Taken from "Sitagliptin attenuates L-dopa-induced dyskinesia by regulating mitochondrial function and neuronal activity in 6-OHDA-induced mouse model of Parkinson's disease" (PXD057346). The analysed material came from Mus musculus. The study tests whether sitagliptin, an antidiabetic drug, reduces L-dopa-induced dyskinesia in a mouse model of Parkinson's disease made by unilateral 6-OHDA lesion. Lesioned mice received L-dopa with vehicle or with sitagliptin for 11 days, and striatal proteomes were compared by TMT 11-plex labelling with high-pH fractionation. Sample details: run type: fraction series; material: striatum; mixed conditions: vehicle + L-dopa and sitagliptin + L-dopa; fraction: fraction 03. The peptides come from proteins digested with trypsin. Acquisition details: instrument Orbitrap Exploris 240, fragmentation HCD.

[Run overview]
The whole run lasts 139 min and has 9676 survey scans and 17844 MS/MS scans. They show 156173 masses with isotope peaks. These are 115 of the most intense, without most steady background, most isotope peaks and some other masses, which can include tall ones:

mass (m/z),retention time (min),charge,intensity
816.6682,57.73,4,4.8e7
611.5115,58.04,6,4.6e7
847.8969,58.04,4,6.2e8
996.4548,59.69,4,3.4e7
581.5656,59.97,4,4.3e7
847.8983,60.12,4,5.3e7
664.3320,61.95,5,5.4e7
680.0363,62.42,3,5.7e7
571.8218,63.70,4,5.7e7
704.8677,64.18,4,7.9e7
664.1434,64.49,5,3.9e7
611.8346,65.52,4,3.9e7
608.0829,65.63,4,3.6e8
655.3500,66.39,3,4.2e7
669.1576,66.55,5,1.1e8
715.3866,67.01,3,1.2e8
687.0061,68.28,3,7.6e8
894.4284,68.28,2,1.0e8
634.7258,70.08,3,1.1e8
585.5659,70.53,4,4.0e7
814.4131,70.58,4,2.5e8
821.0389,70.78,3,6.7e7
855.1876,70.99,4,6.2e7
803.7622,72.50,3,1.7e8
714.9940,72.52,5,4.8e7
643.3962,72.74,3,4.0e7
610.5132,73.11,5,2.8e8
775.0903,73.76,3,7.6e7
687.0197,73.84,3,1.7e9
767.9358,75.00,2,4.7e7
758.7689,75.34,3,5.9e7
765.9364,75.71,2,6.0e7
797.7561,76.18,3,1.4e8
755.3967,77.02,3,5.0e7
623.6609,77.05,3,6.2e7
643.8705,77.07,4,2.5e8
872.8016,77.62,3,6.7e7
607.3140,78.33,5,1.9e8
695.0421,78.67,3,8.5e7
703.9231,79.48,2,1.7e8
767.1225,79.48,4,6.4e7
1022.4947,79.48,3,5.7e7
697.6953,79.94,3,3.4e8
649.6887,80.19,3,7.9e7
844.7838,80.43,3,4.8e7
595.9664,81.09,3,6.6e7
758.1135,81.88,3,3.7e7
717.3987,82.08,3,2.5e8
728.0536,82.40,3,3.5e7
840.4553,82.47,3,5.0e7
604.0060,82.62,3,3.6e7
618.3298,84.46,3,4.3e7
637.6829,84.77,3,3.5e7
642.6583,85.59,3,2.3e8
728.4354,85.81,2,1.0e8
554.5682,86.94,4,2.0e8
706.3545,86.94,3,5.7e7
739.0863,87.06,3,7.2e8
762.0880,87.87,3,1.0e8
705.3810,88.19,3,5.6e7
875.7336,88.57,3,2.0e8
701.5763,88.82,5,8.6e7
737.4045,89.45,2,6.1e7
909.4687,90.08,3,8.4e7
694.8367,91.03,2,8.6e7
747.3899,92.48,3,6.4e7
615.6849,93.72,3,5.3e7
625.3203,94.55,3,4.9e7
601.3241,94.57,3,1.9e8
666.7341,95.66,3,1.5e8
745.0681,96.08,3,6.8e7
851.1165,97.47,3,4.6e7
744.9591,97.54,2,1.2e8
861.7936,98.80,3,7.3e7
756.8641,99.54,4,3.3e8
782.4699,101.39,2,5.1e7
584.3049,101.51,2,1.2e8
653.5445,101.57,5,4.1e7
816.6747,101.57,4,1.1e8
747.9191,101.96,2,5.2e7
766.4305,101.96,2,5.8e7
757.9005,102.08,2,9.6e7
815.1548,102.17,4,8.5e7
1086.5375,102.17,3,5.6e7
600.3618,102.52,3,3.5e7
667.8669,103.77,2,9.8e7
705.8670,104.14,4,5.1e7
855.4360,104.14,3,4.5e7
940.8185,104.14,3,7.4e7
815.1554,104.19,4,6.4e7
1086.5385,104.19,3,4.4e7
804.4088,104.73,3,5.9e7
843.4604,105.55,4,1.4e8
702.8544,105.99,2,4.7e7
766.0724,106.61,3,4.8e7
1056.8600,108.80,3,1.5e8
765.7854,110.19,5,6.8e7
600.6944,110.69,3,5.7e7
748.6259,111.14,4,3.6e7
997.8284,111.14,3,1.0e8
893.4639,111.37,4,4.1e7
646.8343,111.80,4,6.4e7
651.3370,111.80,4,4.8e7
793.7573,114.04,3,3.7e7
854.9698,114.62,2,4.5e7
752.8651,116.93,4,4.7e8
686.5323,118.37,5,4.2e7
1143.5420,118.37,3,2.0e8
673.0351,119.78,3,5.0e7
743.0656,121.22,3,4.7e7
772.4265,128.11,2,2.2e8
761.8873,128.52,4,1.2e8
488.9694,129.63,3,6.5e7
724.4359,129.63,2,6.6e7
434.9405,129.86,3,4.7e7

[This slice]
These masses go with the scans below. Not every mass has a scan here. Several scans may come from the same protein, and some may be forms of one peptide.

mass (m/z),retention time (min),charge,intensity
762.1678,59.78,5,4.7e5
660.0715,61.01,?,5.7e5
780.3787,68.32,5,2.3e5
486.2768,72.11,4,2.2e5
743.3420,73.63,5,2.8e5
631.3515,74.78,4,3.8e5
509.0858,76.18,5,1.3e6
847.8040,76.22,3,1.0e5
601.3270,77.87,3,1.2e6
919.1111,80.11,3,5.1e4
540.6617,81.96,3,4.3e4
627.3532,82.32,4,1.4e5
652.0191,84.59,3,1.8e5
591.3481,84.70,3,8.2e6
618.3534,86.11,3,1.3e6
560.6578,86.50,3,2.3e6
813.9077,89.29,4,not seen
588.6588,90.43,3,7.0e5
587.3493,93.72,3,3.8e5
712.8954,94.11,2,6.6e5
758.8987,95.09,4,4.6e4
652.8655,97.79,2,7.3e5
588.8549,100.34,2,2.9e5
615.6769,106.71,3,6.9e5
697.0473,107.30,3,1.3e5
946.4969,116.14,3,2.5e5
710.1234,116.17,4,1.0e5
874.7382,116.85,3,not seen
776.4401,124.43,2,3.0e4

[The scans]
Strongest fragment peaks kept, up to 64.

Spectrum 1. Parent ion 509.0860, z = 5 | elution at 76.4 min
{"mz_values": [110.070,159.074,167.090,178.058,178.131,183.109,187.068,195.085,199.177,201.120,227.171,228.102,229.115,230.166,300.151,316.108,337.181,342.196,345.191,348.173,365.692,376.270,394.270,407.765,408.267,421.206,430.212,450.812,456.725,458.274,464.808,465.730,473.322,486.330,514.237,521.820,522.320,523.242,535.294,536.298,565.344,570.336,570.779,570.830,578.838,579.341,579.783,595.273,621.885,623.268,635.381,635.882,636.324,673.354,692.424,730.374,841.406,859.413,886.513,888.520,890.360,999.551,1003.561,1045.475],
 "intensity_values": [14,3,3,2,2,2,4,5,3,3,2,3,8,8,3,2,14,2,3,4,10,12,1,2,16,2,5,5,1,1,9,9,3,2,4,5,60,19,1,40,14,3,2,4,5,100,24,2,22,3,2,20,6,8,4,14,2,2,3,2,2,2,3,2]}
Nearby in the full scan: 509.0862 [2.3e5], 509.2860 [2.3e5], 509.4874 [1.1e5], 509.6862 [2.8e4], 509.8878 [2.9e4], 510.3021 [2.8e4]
Marked peaks: y1 = 376.270, y2 = 536.298, y3 = 673.354, y3 2+ = 337.181, y4 = 730.374, y4 2+ = 365.692, y5 = 859.413, y5 2+ = 430.212, y6 2+ = 465.730, y7 = 1045.475, y7 2+ = 523.242, y8 2+ = 579.783, y9 2+ = 636.324, b1 = 345.191, b2 = 458.274, b3 2+ = 408.267, b4 2+ = 464.808, b5 2+ = 522.320, b6 2+ = 579.341, b7 2+ = 635.882, b8 2+ = 692.424, b14 2+ = 1003.561, y5-H2O = 841.406, y5-H2O 2+ = 421.206, y6-H2O 2+ = 456.725, y7-H2O 2+ = 514.237, y8-H2O 2+ = 570.779, b6-H2O 2+ = 570.336, b6-NH3 2+ = 570.830, int DA-CO = 159.074, int GH-CO = 167.090, int DA = 187.068, int GH = 195.085, int IL-CO = 199.177, int LD-CO = 201.120, int IL = 227.171, int LD = 229.115, int LDA = 300.151, int DAE = 316.108, int LLD = 342.196, immonium H = 110.070, intact tag = 230.166
Interpretation: (tmt)-DLK(tmt)LDNILLDAEGHC(cam)K(tmt) (confidence 0.99)

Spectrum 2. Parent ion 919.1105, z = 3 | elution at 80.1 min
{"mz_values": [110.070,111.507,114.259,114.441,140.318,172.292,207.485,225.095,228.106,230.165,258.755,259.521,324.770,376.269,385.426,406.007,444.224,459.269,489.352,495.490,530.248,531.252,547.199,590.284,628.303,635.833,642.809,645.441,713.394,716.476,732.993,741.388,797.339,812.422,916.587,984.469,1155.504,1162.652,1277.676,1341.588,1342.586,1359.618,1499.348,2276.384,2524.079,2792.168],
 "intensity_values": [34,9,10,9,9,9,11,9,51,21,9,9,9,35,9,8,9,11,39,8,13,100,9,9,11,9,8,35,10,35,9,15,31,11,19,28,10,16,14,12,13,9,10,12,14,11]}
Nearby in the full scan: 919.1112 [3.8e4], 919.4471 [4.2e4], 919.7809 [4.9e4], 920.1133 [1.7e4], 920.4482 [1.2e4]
Marked peaks: y1 = 376.269, y2 = 489.352, y4 = 645.441, y5 = 716.476, y7 = 916.587, y9 = 1162.652, y10 = 1277.676, b3 = 531.252, b4 = 628.303, b5 = 741.388, b6 = 812.422, b8 = 984.469, b11 = 1341.588, b13 2+ = 797.339, a5 = 713.394, immonium H = 110.070, intact tag = 230.165, b11 M+1 = 1342.586
Interpretation: (tmt)-GEDPLAGDQNDHDMDSIAGVLK(tmt) (confidence 0.99)

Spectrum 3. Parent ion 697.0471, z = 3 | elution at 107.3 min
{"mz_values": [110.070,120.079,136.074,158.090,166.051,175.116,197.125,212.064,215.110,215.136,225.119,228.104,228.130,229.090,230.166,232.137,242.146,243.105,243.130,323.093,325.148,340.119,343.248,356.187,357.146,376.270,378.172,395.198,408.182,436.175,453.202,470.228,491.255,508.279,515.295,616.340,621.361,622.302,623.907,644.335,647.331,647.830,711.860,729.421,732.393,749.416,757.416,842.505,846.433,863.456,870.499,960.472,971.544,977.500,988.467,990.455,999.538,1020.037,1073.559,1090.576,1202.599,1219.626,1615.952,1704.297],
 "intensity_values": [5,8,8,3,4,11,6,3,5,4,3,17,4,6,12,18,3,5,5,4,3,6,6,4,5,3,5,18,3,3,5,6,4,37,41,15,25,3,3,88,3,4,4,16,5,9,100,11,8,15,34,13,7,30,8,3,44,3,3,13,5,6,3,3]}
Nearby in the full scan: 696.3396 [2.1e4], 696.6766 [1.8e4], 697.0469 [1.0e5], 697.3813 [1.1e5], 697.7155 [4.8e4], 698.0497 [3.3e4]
Marked peaks: y1 = 175.116, y2 = 232.137, y3 = 395.198, y4 = 508.279, y5 = 621.361, y6 = 749.416, y7 = 863.456, y8 = 977.500, y9 = 1090.576, y10 = 1219.626, b1 = 343.248, b3 = 515.295, b4 = 644.335, b5 = 757.416, b6 = 870.499, b7 = 999.538, y1-NH3 = 158.090, y2-NH3 = 215.110, y3-NH3 = 378.172, y4-NH3 = 491.255, y6-NH3 = 732.393, y7-NH3 = 846.433, y8-NH3 = 960.472, y9-NH3 = 1073.559, y10-NH3 = 1202.599, a4 = 616.340, a5 = 729.421, a6 = 842.505, a7 = 971.544, int EL-CO = 215.136, int EL-H2O = 225.119, int IN = 228.130, int NN = 229.090, int QI = 242.146, int NQ = 243.105, int EL = 243.130, int NQI = 356.187, int NNQ = 357.146, int INNQ = 470.228, immonium Y = 136.074, intact tag = 230.166
Interpretation: (tmt)-IGDELLEINNQILYGR (confidence 0.99)

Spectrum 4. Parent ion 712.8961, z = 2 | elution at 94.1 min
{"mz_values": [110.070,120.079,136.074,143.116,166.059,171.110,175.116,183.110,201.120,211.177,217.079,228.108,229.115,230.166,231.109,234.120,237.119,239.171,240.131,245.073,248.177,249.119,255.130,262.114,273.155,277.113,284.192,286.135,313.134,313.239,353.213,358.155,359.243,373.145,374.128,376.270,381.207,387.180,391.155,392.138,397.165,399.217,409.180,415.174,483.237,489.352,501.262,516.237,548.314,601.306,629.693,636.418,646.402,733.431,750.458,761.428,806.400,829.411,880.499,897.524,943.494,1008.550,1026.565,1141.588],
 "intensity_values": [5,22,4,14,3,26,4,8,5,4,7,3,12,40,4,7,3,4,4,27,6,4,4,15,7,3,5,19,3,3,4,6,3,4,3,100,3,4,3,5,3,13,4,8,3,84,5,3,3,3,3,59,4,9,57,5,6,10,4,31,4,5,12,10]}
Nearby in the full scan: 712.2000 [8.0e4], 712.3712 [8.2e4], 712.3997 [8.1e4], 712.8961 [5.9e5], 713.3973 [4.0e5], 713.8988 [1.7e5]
Marked peaks: y1 = 376.270, y2 = 489.352, y3 = 636.418, y4 = 750.458, y5 = 897.524, y6 = 1026.565, y7 = 1141.588, b2 = 171.110, b3 = 284.192, b4 = 399.217, y1-NH3 = 359.243, y4-NH3 = 733.431, y5-NH3 = 880.499, y6-H2O = 1008.550, b4-H2O = 381.207, a2 = 143.116, int LD-CO = 201.120, int DE-CO = 217.079, int LD = 229.115, int FN-CO = 234.120, int DE = 245.073, int EF-CO = 249.119, int FN = 262.114, int EF = 277.113, int GLD = 286.135, int LDE = 358.155, int EFN-H2O = 373.145, int DEF-H2O = 374.128, int EFN = 391.155, int DEF = 392.138, int FNF = 409.180, int GLDE = 415.174, immonium F = 120.079, intact tag = 230.166
Interpretation: LGLDEFNFIK(tmt) (confidence 0.99)

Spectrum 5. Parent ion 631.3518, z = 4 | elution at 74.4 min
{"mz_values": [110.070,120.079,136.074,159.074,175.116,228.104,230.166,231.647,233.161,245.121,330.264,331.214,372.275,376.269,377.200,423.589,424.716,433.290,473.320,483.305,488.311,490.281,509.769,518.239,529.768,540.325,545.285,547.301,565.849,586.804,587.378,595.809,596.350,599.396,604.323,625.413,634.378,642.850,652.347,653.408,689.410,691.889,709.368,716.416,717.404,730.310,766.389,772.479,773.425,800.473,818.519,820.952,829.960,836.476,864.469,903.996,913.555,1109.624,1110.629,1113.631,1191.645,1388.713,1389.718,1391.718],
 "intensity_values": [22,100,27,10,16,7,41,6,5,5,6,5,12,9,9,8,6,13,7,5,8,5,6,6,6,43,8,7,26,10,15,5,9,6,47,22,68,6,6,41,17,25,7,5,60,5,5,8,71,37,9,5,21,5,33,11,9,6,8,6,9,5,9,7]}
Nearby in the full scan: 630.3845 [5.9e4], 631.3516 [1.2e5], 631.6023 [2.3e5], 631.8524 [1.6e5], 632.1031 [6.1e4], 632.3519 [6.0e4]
Marked peaks: y1 = 175.116, y4 = 488.311, y5 = 587.378, y6 = 716.416, y8 2+ = 565.849, y9 2+ = 634.378, y10 2+ = 691.889, y11 2+ = 773.425, y12 2+ = 829.960, b1 = 377.200, b2 = 490.281, b3 = 547.301, b4 = 604.323, b5 = 717.404, b6 = 864.469, b12 2+ = 903.996, y2-NH3 = 245.121, y12-H2O 2+ = 820.952, b3-CH4SO = 483.305, b4-CH4SO = 540.325, b5-CH4SO = 653.408, b6-CH4SO = 800.473, b7-CH4SO = 913.555, b9-CH4SO = 1191.645, a5 = 689.410, a6 = 836.476, immonium H = 110.070, immonium F = 120.079, immonium Y = 136.074, intact tag = 230.166
Interpretation: (tmt)-M(ox)IGGLFIYN(deam)HK(tmt)GEVLISR (confidence 0.99)

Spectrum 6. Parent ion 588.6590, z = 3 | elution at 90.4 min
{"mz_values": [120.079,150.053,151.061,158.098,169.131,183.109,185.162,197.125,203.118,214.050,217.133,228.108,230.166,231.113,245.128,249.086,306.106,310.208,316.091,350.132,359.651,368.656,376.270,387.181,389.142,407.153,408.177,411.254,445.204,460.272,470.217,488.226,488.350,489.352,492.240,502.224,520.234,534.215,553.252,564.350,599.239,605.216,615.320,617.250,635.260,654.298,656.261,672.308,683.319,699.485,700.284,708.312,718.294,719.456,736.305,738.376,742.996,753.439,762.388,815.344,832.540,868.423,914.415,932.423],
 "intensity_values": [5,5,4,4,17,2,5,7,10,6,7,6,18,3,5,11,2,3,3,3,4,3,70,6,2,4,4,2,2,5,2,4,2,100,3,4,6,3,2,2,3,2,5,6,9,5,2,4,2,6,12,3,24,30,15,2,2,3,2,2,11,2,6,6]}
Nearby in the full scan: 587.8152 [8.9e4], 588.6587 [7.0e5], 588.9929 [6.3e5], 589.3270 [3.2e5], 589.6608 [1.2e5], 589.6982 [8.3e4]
Marked peaks: y1 = 376.270, y2 = 489.352, y4 = 719.456, y5 = 832.540, b2 = 249.086, b3 = 350.132, b4 = 407.153, b5 = 520.234, b6 = 635.260, b7 = 736.305, b9 = 932.423, b4-H2O = 389.142, b5-H2O = 502.224, b6-H2O = 617.250, b7-CH4SO = 672.308, b7-H2O = 718.294, b8-H2O = 815.344, b9-CH4SO = 868.423, b9-H2O = 914.415, a5 = 492.240, a7 = 708.312, int PV-CO = 169.131, int PV = 197.125, int MV-CO = 203.118, int LM-CO = 217.133, int MV = 231.113, int LM = 245.128, int M(ox)TG = 306.106, int PVL = 310.208, int TGLD = 387.181, int TPVL = 411.254, intact tag = 230.166
Interpretation: TM(ox)TGLDTPVLMVIK(tmt) (confidence 0.99)

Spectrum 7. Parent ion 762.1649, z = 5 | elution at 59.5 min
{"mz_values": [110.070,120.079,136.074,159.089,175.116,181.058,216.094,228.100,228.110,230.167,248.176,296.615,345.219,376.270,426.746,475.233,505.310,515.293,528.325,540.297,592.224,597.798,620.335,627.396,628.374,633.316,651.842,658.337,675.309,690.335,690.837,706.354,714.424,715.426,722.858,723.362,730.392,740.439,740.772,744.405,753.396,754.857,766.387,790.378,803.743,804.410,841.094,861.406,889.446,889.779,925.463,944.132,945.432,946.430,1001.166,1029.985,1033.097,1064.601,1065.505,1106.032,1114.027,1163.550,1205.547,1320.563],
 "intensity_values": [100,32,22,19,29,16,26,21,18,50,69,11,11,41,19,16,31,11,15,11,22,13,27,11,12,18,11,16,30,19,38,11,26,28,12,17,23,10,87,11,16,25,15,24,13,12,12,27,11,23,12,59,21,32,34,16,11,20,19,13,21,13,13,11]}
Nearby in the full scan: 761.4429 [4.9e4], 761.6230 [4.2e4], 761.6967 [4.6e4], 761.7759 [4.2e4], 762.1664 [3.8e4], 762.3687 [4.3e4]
Marked peaks: y1 = 175.116, y3 = 475.233, y5 = 675.309, y7 = 861.406, y18 2+ = 1029.985, y19 2+ = 1065.505, y20 2+ = 1114.027, b6 2+ = 597.798, b7 2+ = 633.316, b8 2+ = 690.335, b9 2+ = 754.857, b10 2+ = 790.378, y22-NH3 2+ = 1205.547, immonium H = 110.070, immonium Y = 136.074, immonium W = 159.089, intact tag = 230.167, b8 2+ M+1 = 690.837
Interpretation: (tmt)-K(tmt)M(ox)DESEANEAPAGEAAAREWEVVSVAEYHR as its M+1 isotope (confidence 0.90)

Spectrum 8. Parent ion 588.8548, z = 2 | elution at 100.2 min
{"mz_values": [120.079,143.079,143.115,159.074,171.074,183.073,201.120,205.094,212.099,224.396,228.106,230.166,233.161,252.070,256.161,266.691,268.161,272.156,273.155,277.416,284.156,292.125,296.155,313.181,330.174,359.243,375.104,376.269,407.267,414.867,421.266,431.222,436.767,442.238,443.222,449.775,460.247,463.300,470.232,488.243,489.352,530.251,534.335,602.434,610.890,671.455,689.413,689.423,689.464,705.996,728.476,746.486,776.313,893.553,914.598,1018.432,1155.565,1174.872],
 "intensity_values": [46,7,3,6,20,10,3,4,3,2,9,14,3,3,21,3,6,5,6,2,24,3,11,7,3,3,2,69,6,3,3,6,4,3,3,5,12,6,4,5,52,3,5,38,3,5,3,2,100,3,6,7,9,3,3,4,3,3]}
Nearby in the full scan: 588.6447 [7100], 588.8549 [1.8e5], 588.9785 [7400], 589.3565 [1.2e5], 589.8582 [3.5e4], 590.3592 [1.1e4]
Marked peaks: none
Interpretation: unidentified

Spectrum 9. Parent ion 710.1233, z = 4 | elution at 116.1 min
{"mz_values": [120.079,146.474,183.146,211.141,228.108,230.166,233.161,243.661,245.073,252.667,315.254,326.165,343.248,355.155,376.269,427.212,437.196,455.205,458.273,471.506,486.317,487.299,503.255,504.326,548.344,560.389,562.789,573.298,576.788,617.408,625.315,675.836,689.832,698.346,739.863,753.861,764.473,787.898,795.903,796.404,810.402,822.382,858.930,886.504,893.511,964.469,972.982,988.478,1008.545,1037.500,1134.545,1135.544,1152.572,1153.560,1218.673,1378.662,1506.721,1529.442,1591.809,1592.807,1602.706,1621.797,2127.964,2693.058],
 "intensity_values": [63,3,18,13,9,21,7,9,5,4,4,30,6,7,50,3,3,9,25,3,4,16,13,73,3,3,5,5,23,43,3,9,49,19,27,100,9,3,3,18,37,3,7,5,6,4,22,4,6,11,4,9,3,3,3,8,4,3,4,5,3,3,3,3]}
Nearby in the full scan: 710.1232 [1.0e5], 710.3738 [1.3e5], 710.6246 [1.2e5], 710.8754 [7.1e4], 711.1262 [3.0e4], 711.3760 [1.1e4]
Marked peaks: y1 = 376.269, y2 = 504.326, y2 2+ = 252.667, y3 = 617.408, y4 = 764.473, y5 = 893.511, y6 = 1008.545, y8 = 1218.673, b1 = 343.248, b2 = 458.273, b3 = 573.298, b6 2+ = 503.255, b7 = 1152.572, b7 2+ = 576.788, b8 2+ = 625.315, b9 = 1378.662, b9 2+ = 689.832, b10 = 1506.721, b10 2+ = 753.861, b11 2+ = 810.402, b12 2+ = 858.930, b14 2+ = 972.982, b15 2+ = 1037.500, y2-H2O = 486.317, y2-NH3 = 487.299, b6-NH3 = 988.478, b7-NH3 = 1135.544, b14-NH3 2+ = 964.469, a1 = 315.254, int LP-CO = 183.146, int LP = 211.141, int DE = 245.073, int PLD = 326.165, int PEQ = 355.155, int PLDE = 455.205, immonium F = 120.079, intact tag = 230.166
Interpretation: (tmt)-IN(deam)DRFEFPEQLPLDEFLQK(tmt) (confidence 0.99)

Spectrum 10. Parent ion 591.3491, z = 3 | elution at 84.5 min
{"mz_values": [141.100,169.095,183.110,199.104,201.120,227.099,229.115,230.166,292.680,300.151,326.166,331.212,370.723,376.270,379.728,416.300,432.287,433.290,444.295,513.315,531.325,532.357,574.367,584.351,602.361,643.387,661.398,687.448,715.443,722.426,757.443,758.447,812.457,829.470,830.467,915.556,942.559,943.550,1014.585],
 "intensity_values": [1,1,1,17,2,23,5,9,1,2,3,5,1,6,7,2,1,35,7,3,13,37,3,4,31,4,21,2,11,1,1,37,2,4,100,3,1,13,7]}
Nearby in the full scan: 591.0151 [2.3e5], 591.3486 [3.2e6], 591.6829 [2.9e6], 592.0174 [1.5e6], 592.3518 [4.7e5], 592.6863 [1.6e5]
Marked peaks: y1 = 376.270, y2 = 433.290, y3 = 532.357, y4 = 661.398, y5 = 758.447, y5 2+ = 379.728, y7 = 942.559, b1 = 331.212, b2 = 444.295, b3 = 531.325, b4 = 602.361, b5 = 715.443, b6 = 830.467, b7 = 943.550, b8 = 1014.585, y4-H2O = 643.387, y5-H2O 2+ = 370.723, b3-H2O = 513.315, b4-H2O = 584.351, b6-H2O = 812.457, a2 = 416.300, a4 = 574.367, a5 = 687.448, a7 = 915.556, int AP-CO = 141.100, int AP = 169.095, int IS-H2O = 183.110, int PE-CO = 199.104, int IS = 201.120, int PE = 227.099, int LD = 229.115, int ALD = 300.151, int PEV = 326.166, intact tag = 230.166
Interpretation: (tmt)-TISALDLAPEVGK(tmt) (confidence 0.99)

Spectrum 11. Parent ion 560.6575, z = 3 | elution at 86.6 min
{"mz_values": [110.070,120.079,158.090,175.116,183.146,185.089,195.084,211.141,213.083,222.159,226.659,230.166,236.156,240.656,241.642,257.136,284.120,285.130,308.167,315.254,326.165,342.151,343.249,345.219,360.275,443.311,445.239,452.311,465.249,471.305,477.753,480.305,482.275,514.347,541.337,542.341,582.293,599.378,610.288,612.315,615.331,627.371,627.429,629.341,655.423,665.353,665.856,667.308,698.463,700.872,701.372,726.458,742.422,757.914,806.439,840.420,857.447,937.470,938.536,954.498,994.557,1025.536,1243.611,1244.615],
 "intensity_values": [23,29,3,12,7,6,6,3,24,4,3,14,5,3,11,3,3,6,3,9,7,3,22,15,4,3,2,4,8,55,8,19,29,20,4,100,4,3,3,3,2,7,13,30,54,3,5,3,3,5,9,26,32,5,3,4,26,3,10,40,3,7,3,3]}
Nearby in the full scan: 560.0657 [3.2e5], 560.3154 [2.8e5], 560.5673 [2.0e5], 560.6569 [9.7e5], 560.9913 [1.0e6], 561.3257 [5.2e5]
Marked peaks: y1 = 175.116, y3 = 345.219, y4 = 482.275, y4 2+ = 241.642, y5 = 629.341, y6 = 742.422, y7 = 857.447, y8 = 954.498, y8 2+ = 477.753, y9 = 1025.536, b1 = 343.249, b2 = 471.305, b3 = 542.341, b4 = 655.423, b5 = 726.458, b7 = 938.536, y1-NH3 = 158.090, y4-NH3 = 465.249, y5-NH3 = 612.315, y7-NH3 = 840.420, y8-NH3 = 937.470, a1 = 315.254, a2 = 443.311, a3 = 514.347, a4 = 627.429, a5 = 698.463, int PD-CO = 185.089, int HG = 195.084, int PD = 213.083, int FH-CO = 257.136, int APD = 284.120, int FH = 285.130, int HGL = 308.167, int PDL = 326.165, int FHG = 342.151, int PDLFH = 610.288, int PDLFHG = 667.308, immonium H = 110.070, immonium F = 120.079, intact tag = 230.166
Interpretation: (tmt)-LQALAPDLFHGLR (confidence 0.99)

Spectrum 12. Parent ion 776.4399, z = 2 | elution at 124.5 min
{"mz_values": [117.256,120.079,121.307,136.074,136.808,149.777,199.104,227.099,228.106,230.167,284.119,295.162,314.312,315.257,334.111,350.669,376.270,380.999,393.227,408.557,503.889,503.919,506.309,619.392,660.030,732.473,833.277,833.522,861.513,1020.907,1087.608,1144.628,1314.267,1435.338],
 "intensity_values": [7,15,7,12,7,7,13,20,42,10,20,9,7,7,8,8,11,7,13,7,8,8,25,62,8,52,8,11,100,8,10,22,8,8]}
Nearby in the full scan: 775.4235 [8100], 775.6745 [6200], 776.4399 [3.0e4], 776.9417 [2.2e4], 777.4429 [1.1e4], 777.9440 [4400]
Marked peaks: y2 = 295.162, b1 = 393.227, b2 = 506.309, b3 = 619.392, b4 = 732.473, b5 = 861.513, b7 = 1087.608, b8 = 1144.628, a5 = 833.522, int EP-CO = 199.104, int EP = 227.099, int PEG = 284.119, immonium Y = 136.074, intact tag = 230.167
Interpretation: (tmt)-YLLLEPEGIIY (confidence 0.99)

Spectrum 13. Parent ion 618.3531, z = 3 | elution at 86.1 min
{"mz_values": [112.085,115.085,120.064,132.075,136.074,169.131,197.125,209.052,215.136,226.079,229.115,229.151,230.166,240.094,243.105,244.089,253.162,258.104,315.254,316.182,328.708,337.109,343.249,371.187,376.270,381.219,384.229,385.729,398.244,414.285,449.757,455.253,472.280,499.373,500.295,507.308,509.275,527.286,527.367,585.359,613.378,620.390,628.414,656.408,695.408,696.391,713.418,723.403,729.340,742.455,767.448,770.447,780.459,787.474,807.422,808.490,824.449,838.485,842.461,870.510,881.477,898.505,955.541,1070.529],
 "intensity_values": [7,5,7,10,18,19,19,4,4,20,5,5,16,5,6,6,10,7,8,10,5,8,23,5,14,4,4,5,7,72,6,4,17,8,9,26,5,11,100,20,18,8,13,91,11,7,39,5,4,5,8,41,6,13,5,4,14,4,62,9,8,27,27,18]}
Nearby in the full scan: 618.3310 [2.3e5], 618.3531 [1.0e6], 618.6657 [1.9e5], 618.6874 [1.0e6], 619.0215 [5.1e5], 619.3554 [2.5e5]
Marked peaks: y1 = 120.064, y3 = 316.182, y4 = 472.280, y5 = 585.359, y6 = 713.418, y7 = 842.461, y8 = 955.541, b1 = 343.249, b2 = 414.285, b3 = 527.367, b4 = 656.408, b5 = 770.447, b6 = 898.505, y4-NH3 = 455.253, y6-H2O = 695.408, y6-NH3 = 696.391, y7-H2O = 824.449, b6-NH3 = 881.477, a1 = 315.254, a3 = 499.373, a4 = 628.414, a5 = 742.455, a6 = 870.510, int PV-CO = 169.131, int PV = 197.125, int EN-H2O = 226.079, int EQ-H2O = 240.094, int NQ = 243.105, int EN = 244.089, int EQ = 258.104, int QLE = 371.187, int QLR = 398.244, int EQLR = 527.286, immonium R-NH3 = 112.085, intact tag = 230.166
Interpretation: (tmt)-IALENQLEQLRPVT (confidence 0.99)

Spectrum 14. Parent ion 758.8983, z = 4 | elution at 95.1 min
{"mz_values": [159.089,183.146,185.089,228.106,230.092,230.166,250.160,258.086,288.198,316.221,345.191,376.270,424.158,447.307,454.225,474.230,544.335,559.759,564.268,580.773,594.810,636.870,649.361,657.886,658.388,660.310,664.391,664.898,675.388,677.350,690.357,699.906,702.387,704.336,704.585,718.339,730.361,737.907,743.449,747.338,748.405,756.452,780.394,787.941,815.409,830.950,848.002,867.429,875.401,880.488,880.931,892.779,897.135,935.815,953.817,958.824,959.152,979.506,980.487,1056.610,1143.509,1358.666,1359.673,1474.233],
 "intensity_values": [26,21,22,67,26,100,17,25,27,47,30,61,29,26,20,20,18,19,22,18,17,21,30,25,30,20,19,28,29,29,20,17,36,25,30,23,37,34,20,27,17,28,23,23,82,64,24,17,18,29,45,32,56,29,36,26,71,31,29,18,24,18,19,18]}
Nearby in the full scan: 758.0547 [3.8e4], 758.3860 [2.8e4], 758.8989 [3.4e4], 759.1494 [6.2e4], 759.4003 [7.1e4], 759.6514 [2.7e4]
Marked peaks: y1 = 376.270, y3 2+ = 316.221, y9 2+ = 636.870, y10 2+ = 702.387, y11 2+ = 737.907, y13 2+ = 830.950, y14 2+ = 880.488, b1 = 345.191, b2 = 474.230, b3 = 660.310, b4 = 747.338, b5 = 875.401, b7 2+ = 580.773, b10 2+ = 730.361, b12 2+ = 815.409, b13 2+ = 880.931, b15 2+ = 980.487, y4-NH3 = 743.449, y7-NH3 = 1056.610, b7-NH3 = 1143.509, immonium W = 159.089, intact tag = 230.166
Interpretation: (tmt)-DEWSQREIVSVAMAQALEEVRK(tmt) (confidence 0.99)

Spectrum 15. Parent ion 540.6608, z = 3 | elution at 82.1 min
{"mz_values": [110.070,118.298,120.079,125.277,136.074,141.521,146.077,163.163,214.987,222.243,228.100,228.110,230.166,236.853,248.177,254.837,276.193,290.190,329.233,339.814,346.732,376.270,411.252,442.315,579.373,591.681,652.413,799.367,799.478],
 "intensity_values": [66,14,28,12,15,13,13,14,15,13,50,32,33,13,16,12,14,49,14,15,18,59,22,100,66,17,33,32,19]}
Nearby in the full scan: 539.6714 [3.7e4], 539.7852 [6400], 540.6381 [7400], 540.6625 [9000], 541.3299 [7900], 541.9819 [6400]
Marked peaks: y1 = 376.270, y3 = 652.413, y4 = 799.478, b1 = 329.233, b2 = 442.315, b3 = 579.373, b3 2+ = 290.190, b4 2+ = 346.732, b5 2+ = 411.252, immonium H = 110.070, immonium F = 120.079, immonium Y = 136.074, intact tag = 230.166
Interpretation: (tmt)-VLHLEFLYK(tmt) (confidence 0.99)

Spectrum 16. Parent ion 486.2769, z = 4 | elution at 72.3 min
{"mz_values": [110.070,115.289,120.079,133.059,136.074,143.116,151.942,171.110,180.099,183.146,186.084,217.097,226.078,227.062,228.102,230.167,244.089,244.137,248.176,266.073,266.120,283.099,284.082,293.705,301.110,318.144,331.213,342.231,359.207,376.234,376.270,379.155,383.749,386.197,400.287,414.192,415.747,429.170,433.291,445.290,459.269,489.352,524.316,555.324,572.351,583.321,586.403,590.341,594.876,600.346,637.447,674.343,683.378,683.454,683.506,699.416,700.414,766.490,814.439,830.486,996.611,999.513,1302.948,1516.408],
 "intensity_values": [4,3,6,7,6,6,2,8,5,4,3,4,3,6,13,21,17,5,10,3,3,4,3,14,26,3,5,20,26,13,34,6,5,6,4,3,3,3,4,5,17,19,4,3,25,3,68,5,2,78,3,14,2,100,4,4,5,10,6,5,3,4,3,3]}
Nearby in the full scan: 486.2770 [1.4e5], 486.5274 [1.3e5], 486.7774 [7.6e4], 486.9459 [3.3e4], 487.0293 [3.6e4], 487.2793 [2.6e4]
Marked peaks: y1 = 376.270, y2 = 489.352, y3 = 586.403, y3 2+ = 293.705, y4 = 683.454, y4 2+ = 342.231, y5 = 830.486, y5 2+ = 415.747, b1 = 359.207, b3 = 600.346, b4 = 699.416, b5 = 814.439, b7 = 999.513, y5-CH4SO = 766.490, y5-CH4SO 2+ = 383.749, b3-NH3 = 583.321, a1 = 331.213, a2 = 459.269, a3 = 572.351, int GI-CO = 143.116, int GI = 171.110, int QG = 186.084, int DQ = 244.089, int DQG = 301.110, int GIM(ox) = 318.144, int DQGI = 414.192, intact tag = 230.167
Interpretation: (tmt)-EQLVDQGIM(ox)PPLK(tmt) (confidence 0.99)

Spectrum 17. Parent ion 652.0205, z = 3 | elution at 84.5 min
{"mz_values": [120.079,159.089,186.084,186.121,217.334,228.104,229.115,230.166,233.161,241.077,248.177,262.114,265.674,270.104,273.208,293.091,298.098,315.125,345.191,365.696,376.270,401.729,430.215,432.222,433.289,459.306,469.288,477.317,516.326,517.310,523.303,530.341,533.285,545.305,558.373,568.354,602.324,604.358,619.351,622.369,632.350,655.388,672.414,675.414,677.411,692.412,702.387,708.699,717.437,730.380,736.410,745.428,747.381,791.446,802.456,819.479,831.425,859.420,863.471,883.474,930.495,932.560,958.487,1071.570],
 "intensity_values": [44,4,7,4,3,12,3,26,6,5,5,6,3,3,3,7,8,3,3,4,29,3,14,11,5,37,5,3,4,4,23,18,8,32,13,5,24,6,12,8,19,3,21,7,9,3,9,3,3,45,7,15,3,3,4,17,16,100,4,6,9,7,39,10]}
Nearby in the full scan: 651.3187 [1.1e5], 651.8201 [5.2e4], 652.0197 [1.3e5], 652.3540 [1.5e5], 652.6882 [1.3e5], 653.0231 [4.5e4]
Marked peaks: y1 = 376.270, y2 = 523.303, y3 = 622.369, y4 = 736.410, y5 = 883.474, b1 = 345.191, b2 = 432.222, b3 = 545.305, b4 = 602.324, b5 = 730.380, b6 = 859.420, b7 = 958.487, b8 = 1071.570, y2-CH4SO = 459.306, y3-CH4SO = 558.373, y3-H2O = 604.358, y4-CH4SO = 672.414, y5-CH4SO = 819.479, y6-CH4SO = 932.560, a3 = 517.310, a5 = 702.387, a6 = 831.425, a7 = 930.495, int GQ = 186.084, int EV = 229.115, int FN = 262.114, int GQE = 315.125, immonium F = 120.079, intact tag = 230.166
Interpretation: (tmt)-DSLGQEVLFNVM(ox)K(tmt) (confidence 0.99)

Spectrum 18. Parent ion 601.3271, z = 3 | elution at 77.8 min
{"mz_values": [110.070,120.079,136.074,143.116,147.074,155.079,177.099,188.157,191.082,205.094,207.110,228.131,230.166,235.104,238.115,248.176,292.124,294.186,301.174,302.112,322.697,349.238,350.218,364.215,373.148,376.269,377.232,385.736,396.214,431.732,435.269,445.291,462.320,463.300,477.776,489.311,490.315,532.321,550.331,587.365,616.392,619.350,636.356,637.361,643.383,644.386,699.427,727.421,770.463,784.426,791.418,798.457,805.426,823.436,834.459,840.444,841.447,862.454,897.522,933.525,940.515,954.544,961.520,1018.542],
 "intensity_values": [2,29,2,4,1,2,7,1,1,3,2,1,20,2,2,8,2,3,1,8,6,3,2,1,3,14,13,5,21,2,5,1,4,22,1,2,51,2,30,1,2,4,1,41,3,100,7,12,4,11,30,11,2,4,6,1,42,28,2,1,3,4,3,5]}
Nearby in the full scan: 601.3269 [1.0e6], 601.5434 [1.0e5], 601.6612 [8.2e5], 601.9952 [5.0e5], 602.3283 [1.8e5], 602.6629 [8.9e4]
Marked peaks: y1 = 376.269, y2 = 463.300, y3 = 550.331, y4 = 637.361, y5 = 784.426, y6 = 841.447, y7 = 940.515, b1 = 377.232, b2 = 490.315, b3 = 587.365, b4 = 644.386, b5 = 791.418, b6 = 862.454, b7 = 961.520, b8 = 1018.542, y2-H2O = 445.291, y3-H2O = 532.321, y4-H2O = 619.350, y6-H2O = 823.436, b5-CH4SO = 727.421, b6-CH4SO = 798.457, b7-CH4SO = 897.522, b8-CH4SO = 954.544, a1 = 349.238, a2 = 462.320, a4 = 616.392, a6 = 834.459, a7 = 933.525, int PG = 155.079, int GF-CO = 177.099, int GF = 205.094, int FS-CO = 207.110, int AVG = 228.131, int FS = 235.104, int GFS = 292.124, int PGM(ox) = 302.112, int PGM(ox)A = 373.148, immonium F = 120.079, intact tag = 230.166
Interpretation: (tmt)-FLPGM(ox)AVGFSSSK(tmt) (confidence 0.99)

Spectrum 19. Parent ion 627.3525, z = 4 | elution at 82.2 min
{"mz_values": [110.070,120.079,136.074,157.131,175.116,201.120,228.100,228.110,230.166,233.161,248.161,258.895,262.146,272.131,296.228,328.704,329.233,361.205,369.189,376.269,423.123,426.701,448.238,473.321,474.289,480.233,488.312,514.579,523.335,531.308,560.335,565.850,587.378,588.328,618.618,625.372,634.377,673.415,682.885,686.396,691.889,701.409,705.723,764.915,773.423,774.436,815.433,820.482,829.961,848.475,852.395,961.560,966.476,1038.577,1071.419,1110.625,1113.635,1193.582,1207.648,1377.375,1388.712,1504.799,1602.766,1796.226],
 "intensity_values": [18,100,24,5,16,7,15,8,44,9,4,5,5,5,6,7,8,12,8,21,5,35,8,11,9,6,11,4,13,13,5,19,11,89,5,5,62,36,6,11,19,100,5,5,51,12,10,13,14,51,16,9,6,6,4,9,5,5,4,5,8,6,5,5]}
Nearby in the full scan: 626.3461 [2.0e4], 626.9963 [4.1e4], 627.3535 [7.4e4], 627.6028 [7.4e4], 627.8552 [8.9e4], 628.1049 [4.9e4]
Compared with scan 5, this peptide measures about 16.00 Da lighter. Recurring here: scan 5's y1, y4, y5, y8 2+, y9 2+, y10 2+, y11 2+ and y12 2+. Moved by the same mass: scan 5's b1 to 361.205, b2 to 474.289, b3 to 531.308, b4 to 588.328, b5 to 701.409.
Marked peaks: y1 = 175.116, y2 = 262.146, y4 = 488.312, y5 = 587.378, y8 2+ = 565.850, y9 2+ = 634.377, y10 2+ = 691.889, y11 2+ = 773.423, y12 2+ = 829.961, b1 = 361.205, b2 = 474.289, b3 = 531.308, b4 = 588.328, b5 = 701.409, b6 = 848.475, b7 = 961.560, y9-H2O 2+ = 625.372, y10-H2O 2+ = 682.885, y11-NH3 2+ = 764.915, a4 = 560.335, a5 = 673.415, a6 = 820.482, int IS = 201.120, immonium H = 110.070, immonium F = 120.079, immonium Y = 136.074, intact tag = 230.166
Interpretation: (tmt)-MIGGLFIYN(deam)HK(tmt)GEVLISR (confidence 0.99)

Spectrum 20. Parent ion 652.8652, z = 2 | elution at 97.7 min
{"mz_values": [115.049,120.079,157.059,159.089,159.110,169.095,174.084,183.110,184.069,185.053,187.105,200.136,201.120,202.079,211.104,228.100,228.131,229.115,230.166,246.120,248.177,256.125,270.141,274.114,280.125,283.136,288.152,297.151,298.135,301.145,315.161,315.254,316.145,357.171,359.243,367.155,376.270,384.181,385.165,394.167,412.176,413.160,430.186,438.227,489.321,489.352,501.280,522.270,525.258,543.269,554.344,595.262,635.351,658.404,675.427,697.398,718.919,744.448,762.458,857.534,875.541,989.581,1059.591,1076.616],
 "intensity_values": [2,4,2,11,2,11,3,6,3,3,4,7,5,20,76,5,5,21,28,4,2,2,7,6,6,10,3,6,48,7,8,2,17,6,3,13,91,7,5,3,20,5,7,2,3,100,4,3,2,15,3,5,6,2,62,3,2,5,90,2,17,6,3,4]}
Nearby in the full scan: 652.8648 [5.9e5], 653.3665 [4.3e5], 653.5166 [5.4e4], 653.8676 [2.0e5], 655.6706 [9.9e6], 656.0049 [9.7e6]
Marked peaks: y1 = 376.270, y2 = 489.352, y3 = 675.427, y4 = 762.458, y5 = 875.541, y6 = 989.581, y7 = 1076.616, b2 = 229.115, b3 = 316.145, b4 = 430.186, b5 = 543.269, y1-NH3 = 359.243, y3-NH3 = 658.404, y4-H2O = 744.448, y5-H2O = 857.534, y7-NH3 = 1059.591, b2-H2O = 211.104, b3-H2O = 298.135, b4-H2O = 412.176, b4-NH3 = 413.160, b5-H2O = 525.258, a2 = 201.120, a3 = 288.152, int VS-CO = 159.110, int VS-H2O = 169.095, int SN-CO = 174.084, int SN-H2O = 184.069, int VS = 187.105, int NL-CO = 200.136, int SN = 202.079, int NL = 228.131, int SW-CO = 246.120, int SW = 274.114, int VSN-H2O = 283.136, int SNL-H2O = 297.151, int VSN = 301.145, int SNL = 315.161, immonium W = 159.089, intact tag = 230.166
Interpretation: (ac)-SVSNLSWLK(tmt) (confidence 0.99)

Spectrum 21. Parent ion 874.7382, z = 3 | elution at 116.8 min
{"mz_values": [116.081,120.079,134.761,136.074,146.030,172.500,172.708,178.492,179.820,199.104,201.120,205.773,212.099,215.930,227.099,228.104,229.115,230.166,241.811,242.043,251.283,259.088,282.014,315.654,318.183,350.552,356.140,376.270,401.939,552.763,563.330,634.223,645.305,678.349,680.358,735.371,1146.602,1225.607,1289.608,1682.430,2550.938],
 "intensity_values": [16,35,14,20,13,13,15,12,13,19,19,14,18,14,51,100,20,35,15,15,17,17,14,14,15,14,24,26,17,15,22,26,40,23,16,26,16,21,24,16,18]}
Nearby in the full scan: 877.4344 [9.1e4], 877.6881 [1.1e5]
Marked peaks: none
Interpretation: no reliable match

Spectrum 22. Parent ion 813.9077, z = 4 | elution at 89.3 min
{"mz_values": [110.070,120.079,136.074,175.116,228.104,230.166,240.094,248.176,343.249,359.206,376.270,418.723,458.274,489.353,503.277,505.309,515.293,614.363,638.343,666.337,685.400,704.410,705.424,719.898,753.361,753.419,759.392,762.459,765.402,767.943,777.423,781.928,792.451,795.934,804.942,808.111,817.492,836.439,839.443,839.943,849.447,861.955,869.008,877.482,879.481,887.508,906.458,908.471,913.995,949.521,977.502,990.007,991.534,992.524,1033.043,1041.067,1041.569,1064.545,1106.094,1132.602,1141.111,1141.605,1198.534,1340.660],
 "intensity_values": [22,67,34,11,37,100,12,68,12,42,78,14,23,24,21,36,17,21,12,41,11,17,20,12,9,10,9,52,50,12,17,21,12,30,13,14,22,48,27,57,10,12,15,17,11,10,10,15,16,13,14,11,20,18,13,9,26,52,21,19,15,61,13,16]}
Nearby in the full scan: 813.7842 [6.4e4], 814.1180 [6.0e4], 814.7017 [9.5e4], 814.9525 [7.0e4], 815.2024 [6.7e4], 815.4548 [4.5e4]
Marked peaks: none
Interpretation: no reliable match

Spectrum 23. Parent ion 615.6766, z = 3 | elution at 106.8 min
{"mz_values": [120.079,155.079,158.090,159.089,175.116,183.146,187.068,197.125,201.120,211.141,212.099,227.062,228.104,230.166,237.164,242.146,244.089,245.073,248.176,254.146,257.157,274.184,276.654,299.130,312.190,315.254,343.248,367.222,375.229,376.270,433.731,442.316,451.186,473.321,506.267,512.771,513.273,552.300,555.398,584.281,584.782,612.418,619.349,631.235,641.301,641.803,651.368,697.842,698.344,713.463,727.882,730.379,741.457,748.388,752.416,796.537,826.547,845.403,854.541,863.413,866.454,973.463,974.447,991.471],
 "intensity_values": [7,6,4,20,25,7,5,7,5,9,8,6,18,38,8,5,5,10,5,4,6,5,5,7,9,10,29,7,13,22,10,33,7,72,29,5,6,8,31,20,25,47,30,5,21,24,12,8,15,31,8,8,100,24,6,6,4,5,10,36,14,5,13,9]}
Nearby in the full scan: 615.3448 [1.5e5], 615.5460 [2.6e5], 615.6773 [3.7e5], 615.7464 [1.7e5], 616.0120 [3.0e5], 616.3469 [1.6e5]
Marked peaks: y1 = 175.116, y2 = 274.184, y3 = 375.229, y4 = 506.267, y5 = 619.349, y6 = 748.388, y7 = 863.413, y8 = 991.471, b1 = 343.248, b2 = 442.316, b3 = 555.398, b4 = 612.418, b5 = 741.457, b6 = 854.541, y1-NH3 = 158.090, y2-NH3 = 257.157, y6-H2O = 730.379, y7-H2O = 845.403, y8-H2O = 973.463, y8-NH3 = 974.447, a1 = 315.254, a5 = 713.463, a6 = 826.547, int GE = 187.068, int TV = 201.120, int DE-H2O = 227.062, int LQ = 242.146, int QD = 244.089, int DE = 245.073, intact tag = 230.166
Interpretation: (tmt)-LVLGELQDELMTVR (confidence 0.99)

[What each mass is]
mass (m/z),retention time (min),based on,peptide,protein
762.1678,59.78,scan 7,(tmt)-K(tmt)M(ox)DESEANEAPAGEAAAREWEVVSVAEYHR as its M+1 isotope,Oxr1
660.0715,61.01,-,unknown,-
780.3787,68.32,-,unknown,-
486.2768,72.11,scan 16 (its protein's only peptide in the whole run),(tmt)-EQLVDQGIM(ox)PPLK(tmt),Mrtfb (rests on one peptide)
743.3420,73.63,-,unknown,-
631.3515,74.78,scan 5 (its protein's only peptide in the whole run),(tmt)-M(ox)IGGLFIYN(deam)HK(tmt)GEVLISR,Ap2m1 (rests on one peptide)
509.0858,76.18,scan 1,(tmt)-DLK(tmt)LDNILLDAEGHC(cam)K(tmt),Prkce
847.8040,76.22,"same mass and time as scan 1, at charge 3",(tmt)-DLK(tmt)LDNILLDAEGHC(cam)K(tmt),Prkce
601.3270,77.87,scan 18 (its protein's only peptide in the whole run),(tmt)-FLPGM(ox)AVGFSSSK(tmt),Srm (rests on one peptide)
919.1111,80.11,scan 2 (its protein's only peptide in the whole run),(tmt)-GEDPLAGDQNDHDMDSIAGVLK(tmt),Srgap2 (rests on one peptide)
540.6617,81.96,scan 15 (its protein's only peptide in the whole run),(tmt)-VLHLEFLYK(tmt),Mindy4 (rests on one peptide)
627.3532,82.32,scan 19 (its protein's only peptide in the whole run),(tmt)-MIGGLFIYN(deam)HK(tmt)GEVLISR,Ap2m1 (rests on one peptide)
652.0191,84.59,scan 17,(tmt)-DSLGQEVLFNVM(ox)K(tmt),Evi5l
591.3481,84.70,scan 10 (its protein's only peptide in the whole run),(tmt)-TISALDLAPEVGK(tmt),Wdr54 (rests on one peptide)
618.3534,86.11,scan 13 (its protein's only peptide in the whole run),(tmt)-IALENQLEQLRPVT,Reps2 (rests on one peptide)
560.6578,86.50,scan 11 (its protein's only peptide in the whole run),(tmt)-LQALAPDLFHGLR,Lrrtm1 (rests on one peptide)
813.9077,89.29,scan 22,unknown,-
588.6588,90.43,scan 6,TM(ox)TGLDTPVLMVIK(tmt),Oxr1
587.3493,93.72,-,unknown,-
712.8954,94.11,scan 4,LGLDEFNFIK(tmt),Prkce
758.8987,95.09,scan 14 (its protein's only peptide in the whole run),(tmt)-DEWSQREIVSVAMAQALEEVRK(tmt),Golga1 (rests on one peptide)
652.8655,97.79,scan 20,(ac)-SVSNLSWLK(tmt),Oxr1
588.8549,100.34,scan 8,unknown,-
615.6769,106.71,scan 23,(tmt)-LVLGELQDELMTVR,Evi5l
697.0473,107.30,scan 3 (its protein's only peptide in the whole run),(tmt)-IGDELLEINNQILYGR,Patj (rests on one peptide)
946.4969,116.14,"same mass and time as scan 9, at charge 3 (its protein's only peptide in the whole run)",(tmt)-IN(deam)DRFEFPEQLPLDEFLQK(tmt),Usp7 (rests on one peptide)
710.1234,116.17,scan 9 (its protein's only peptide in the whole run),(tmt)-IN(deam)DRFEFPEQLPLDEFLQK(tmt),Usp7 (rests on one peptide)
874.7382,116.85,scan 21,unknown,-
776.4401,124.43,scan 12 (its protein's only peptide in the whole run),(tmt)-YLLLEPEGIIY,Asb4 (rests on one peptide)

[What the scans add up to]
- Scans 1 and 4: 2 peptides of Protein kinase C epsilon type (Prkce, P16054). These scans cover residues 403-412 and 532-547 of its 737 residues.
- Scans 6, 7 and 20: 3 peptides of Oxidation resistance protein 1 (Oxr1, Q4KMM3). These scans cover residues 2-10, 625-654 and 747-760 of its 866 residues.
- Scans 17 and 23: 2 peptides of Ecotropic viral integration site 5 like (Evi5l, H3BKQ3). These scans cover residues 172-184 and 564-577 of its 808 residues.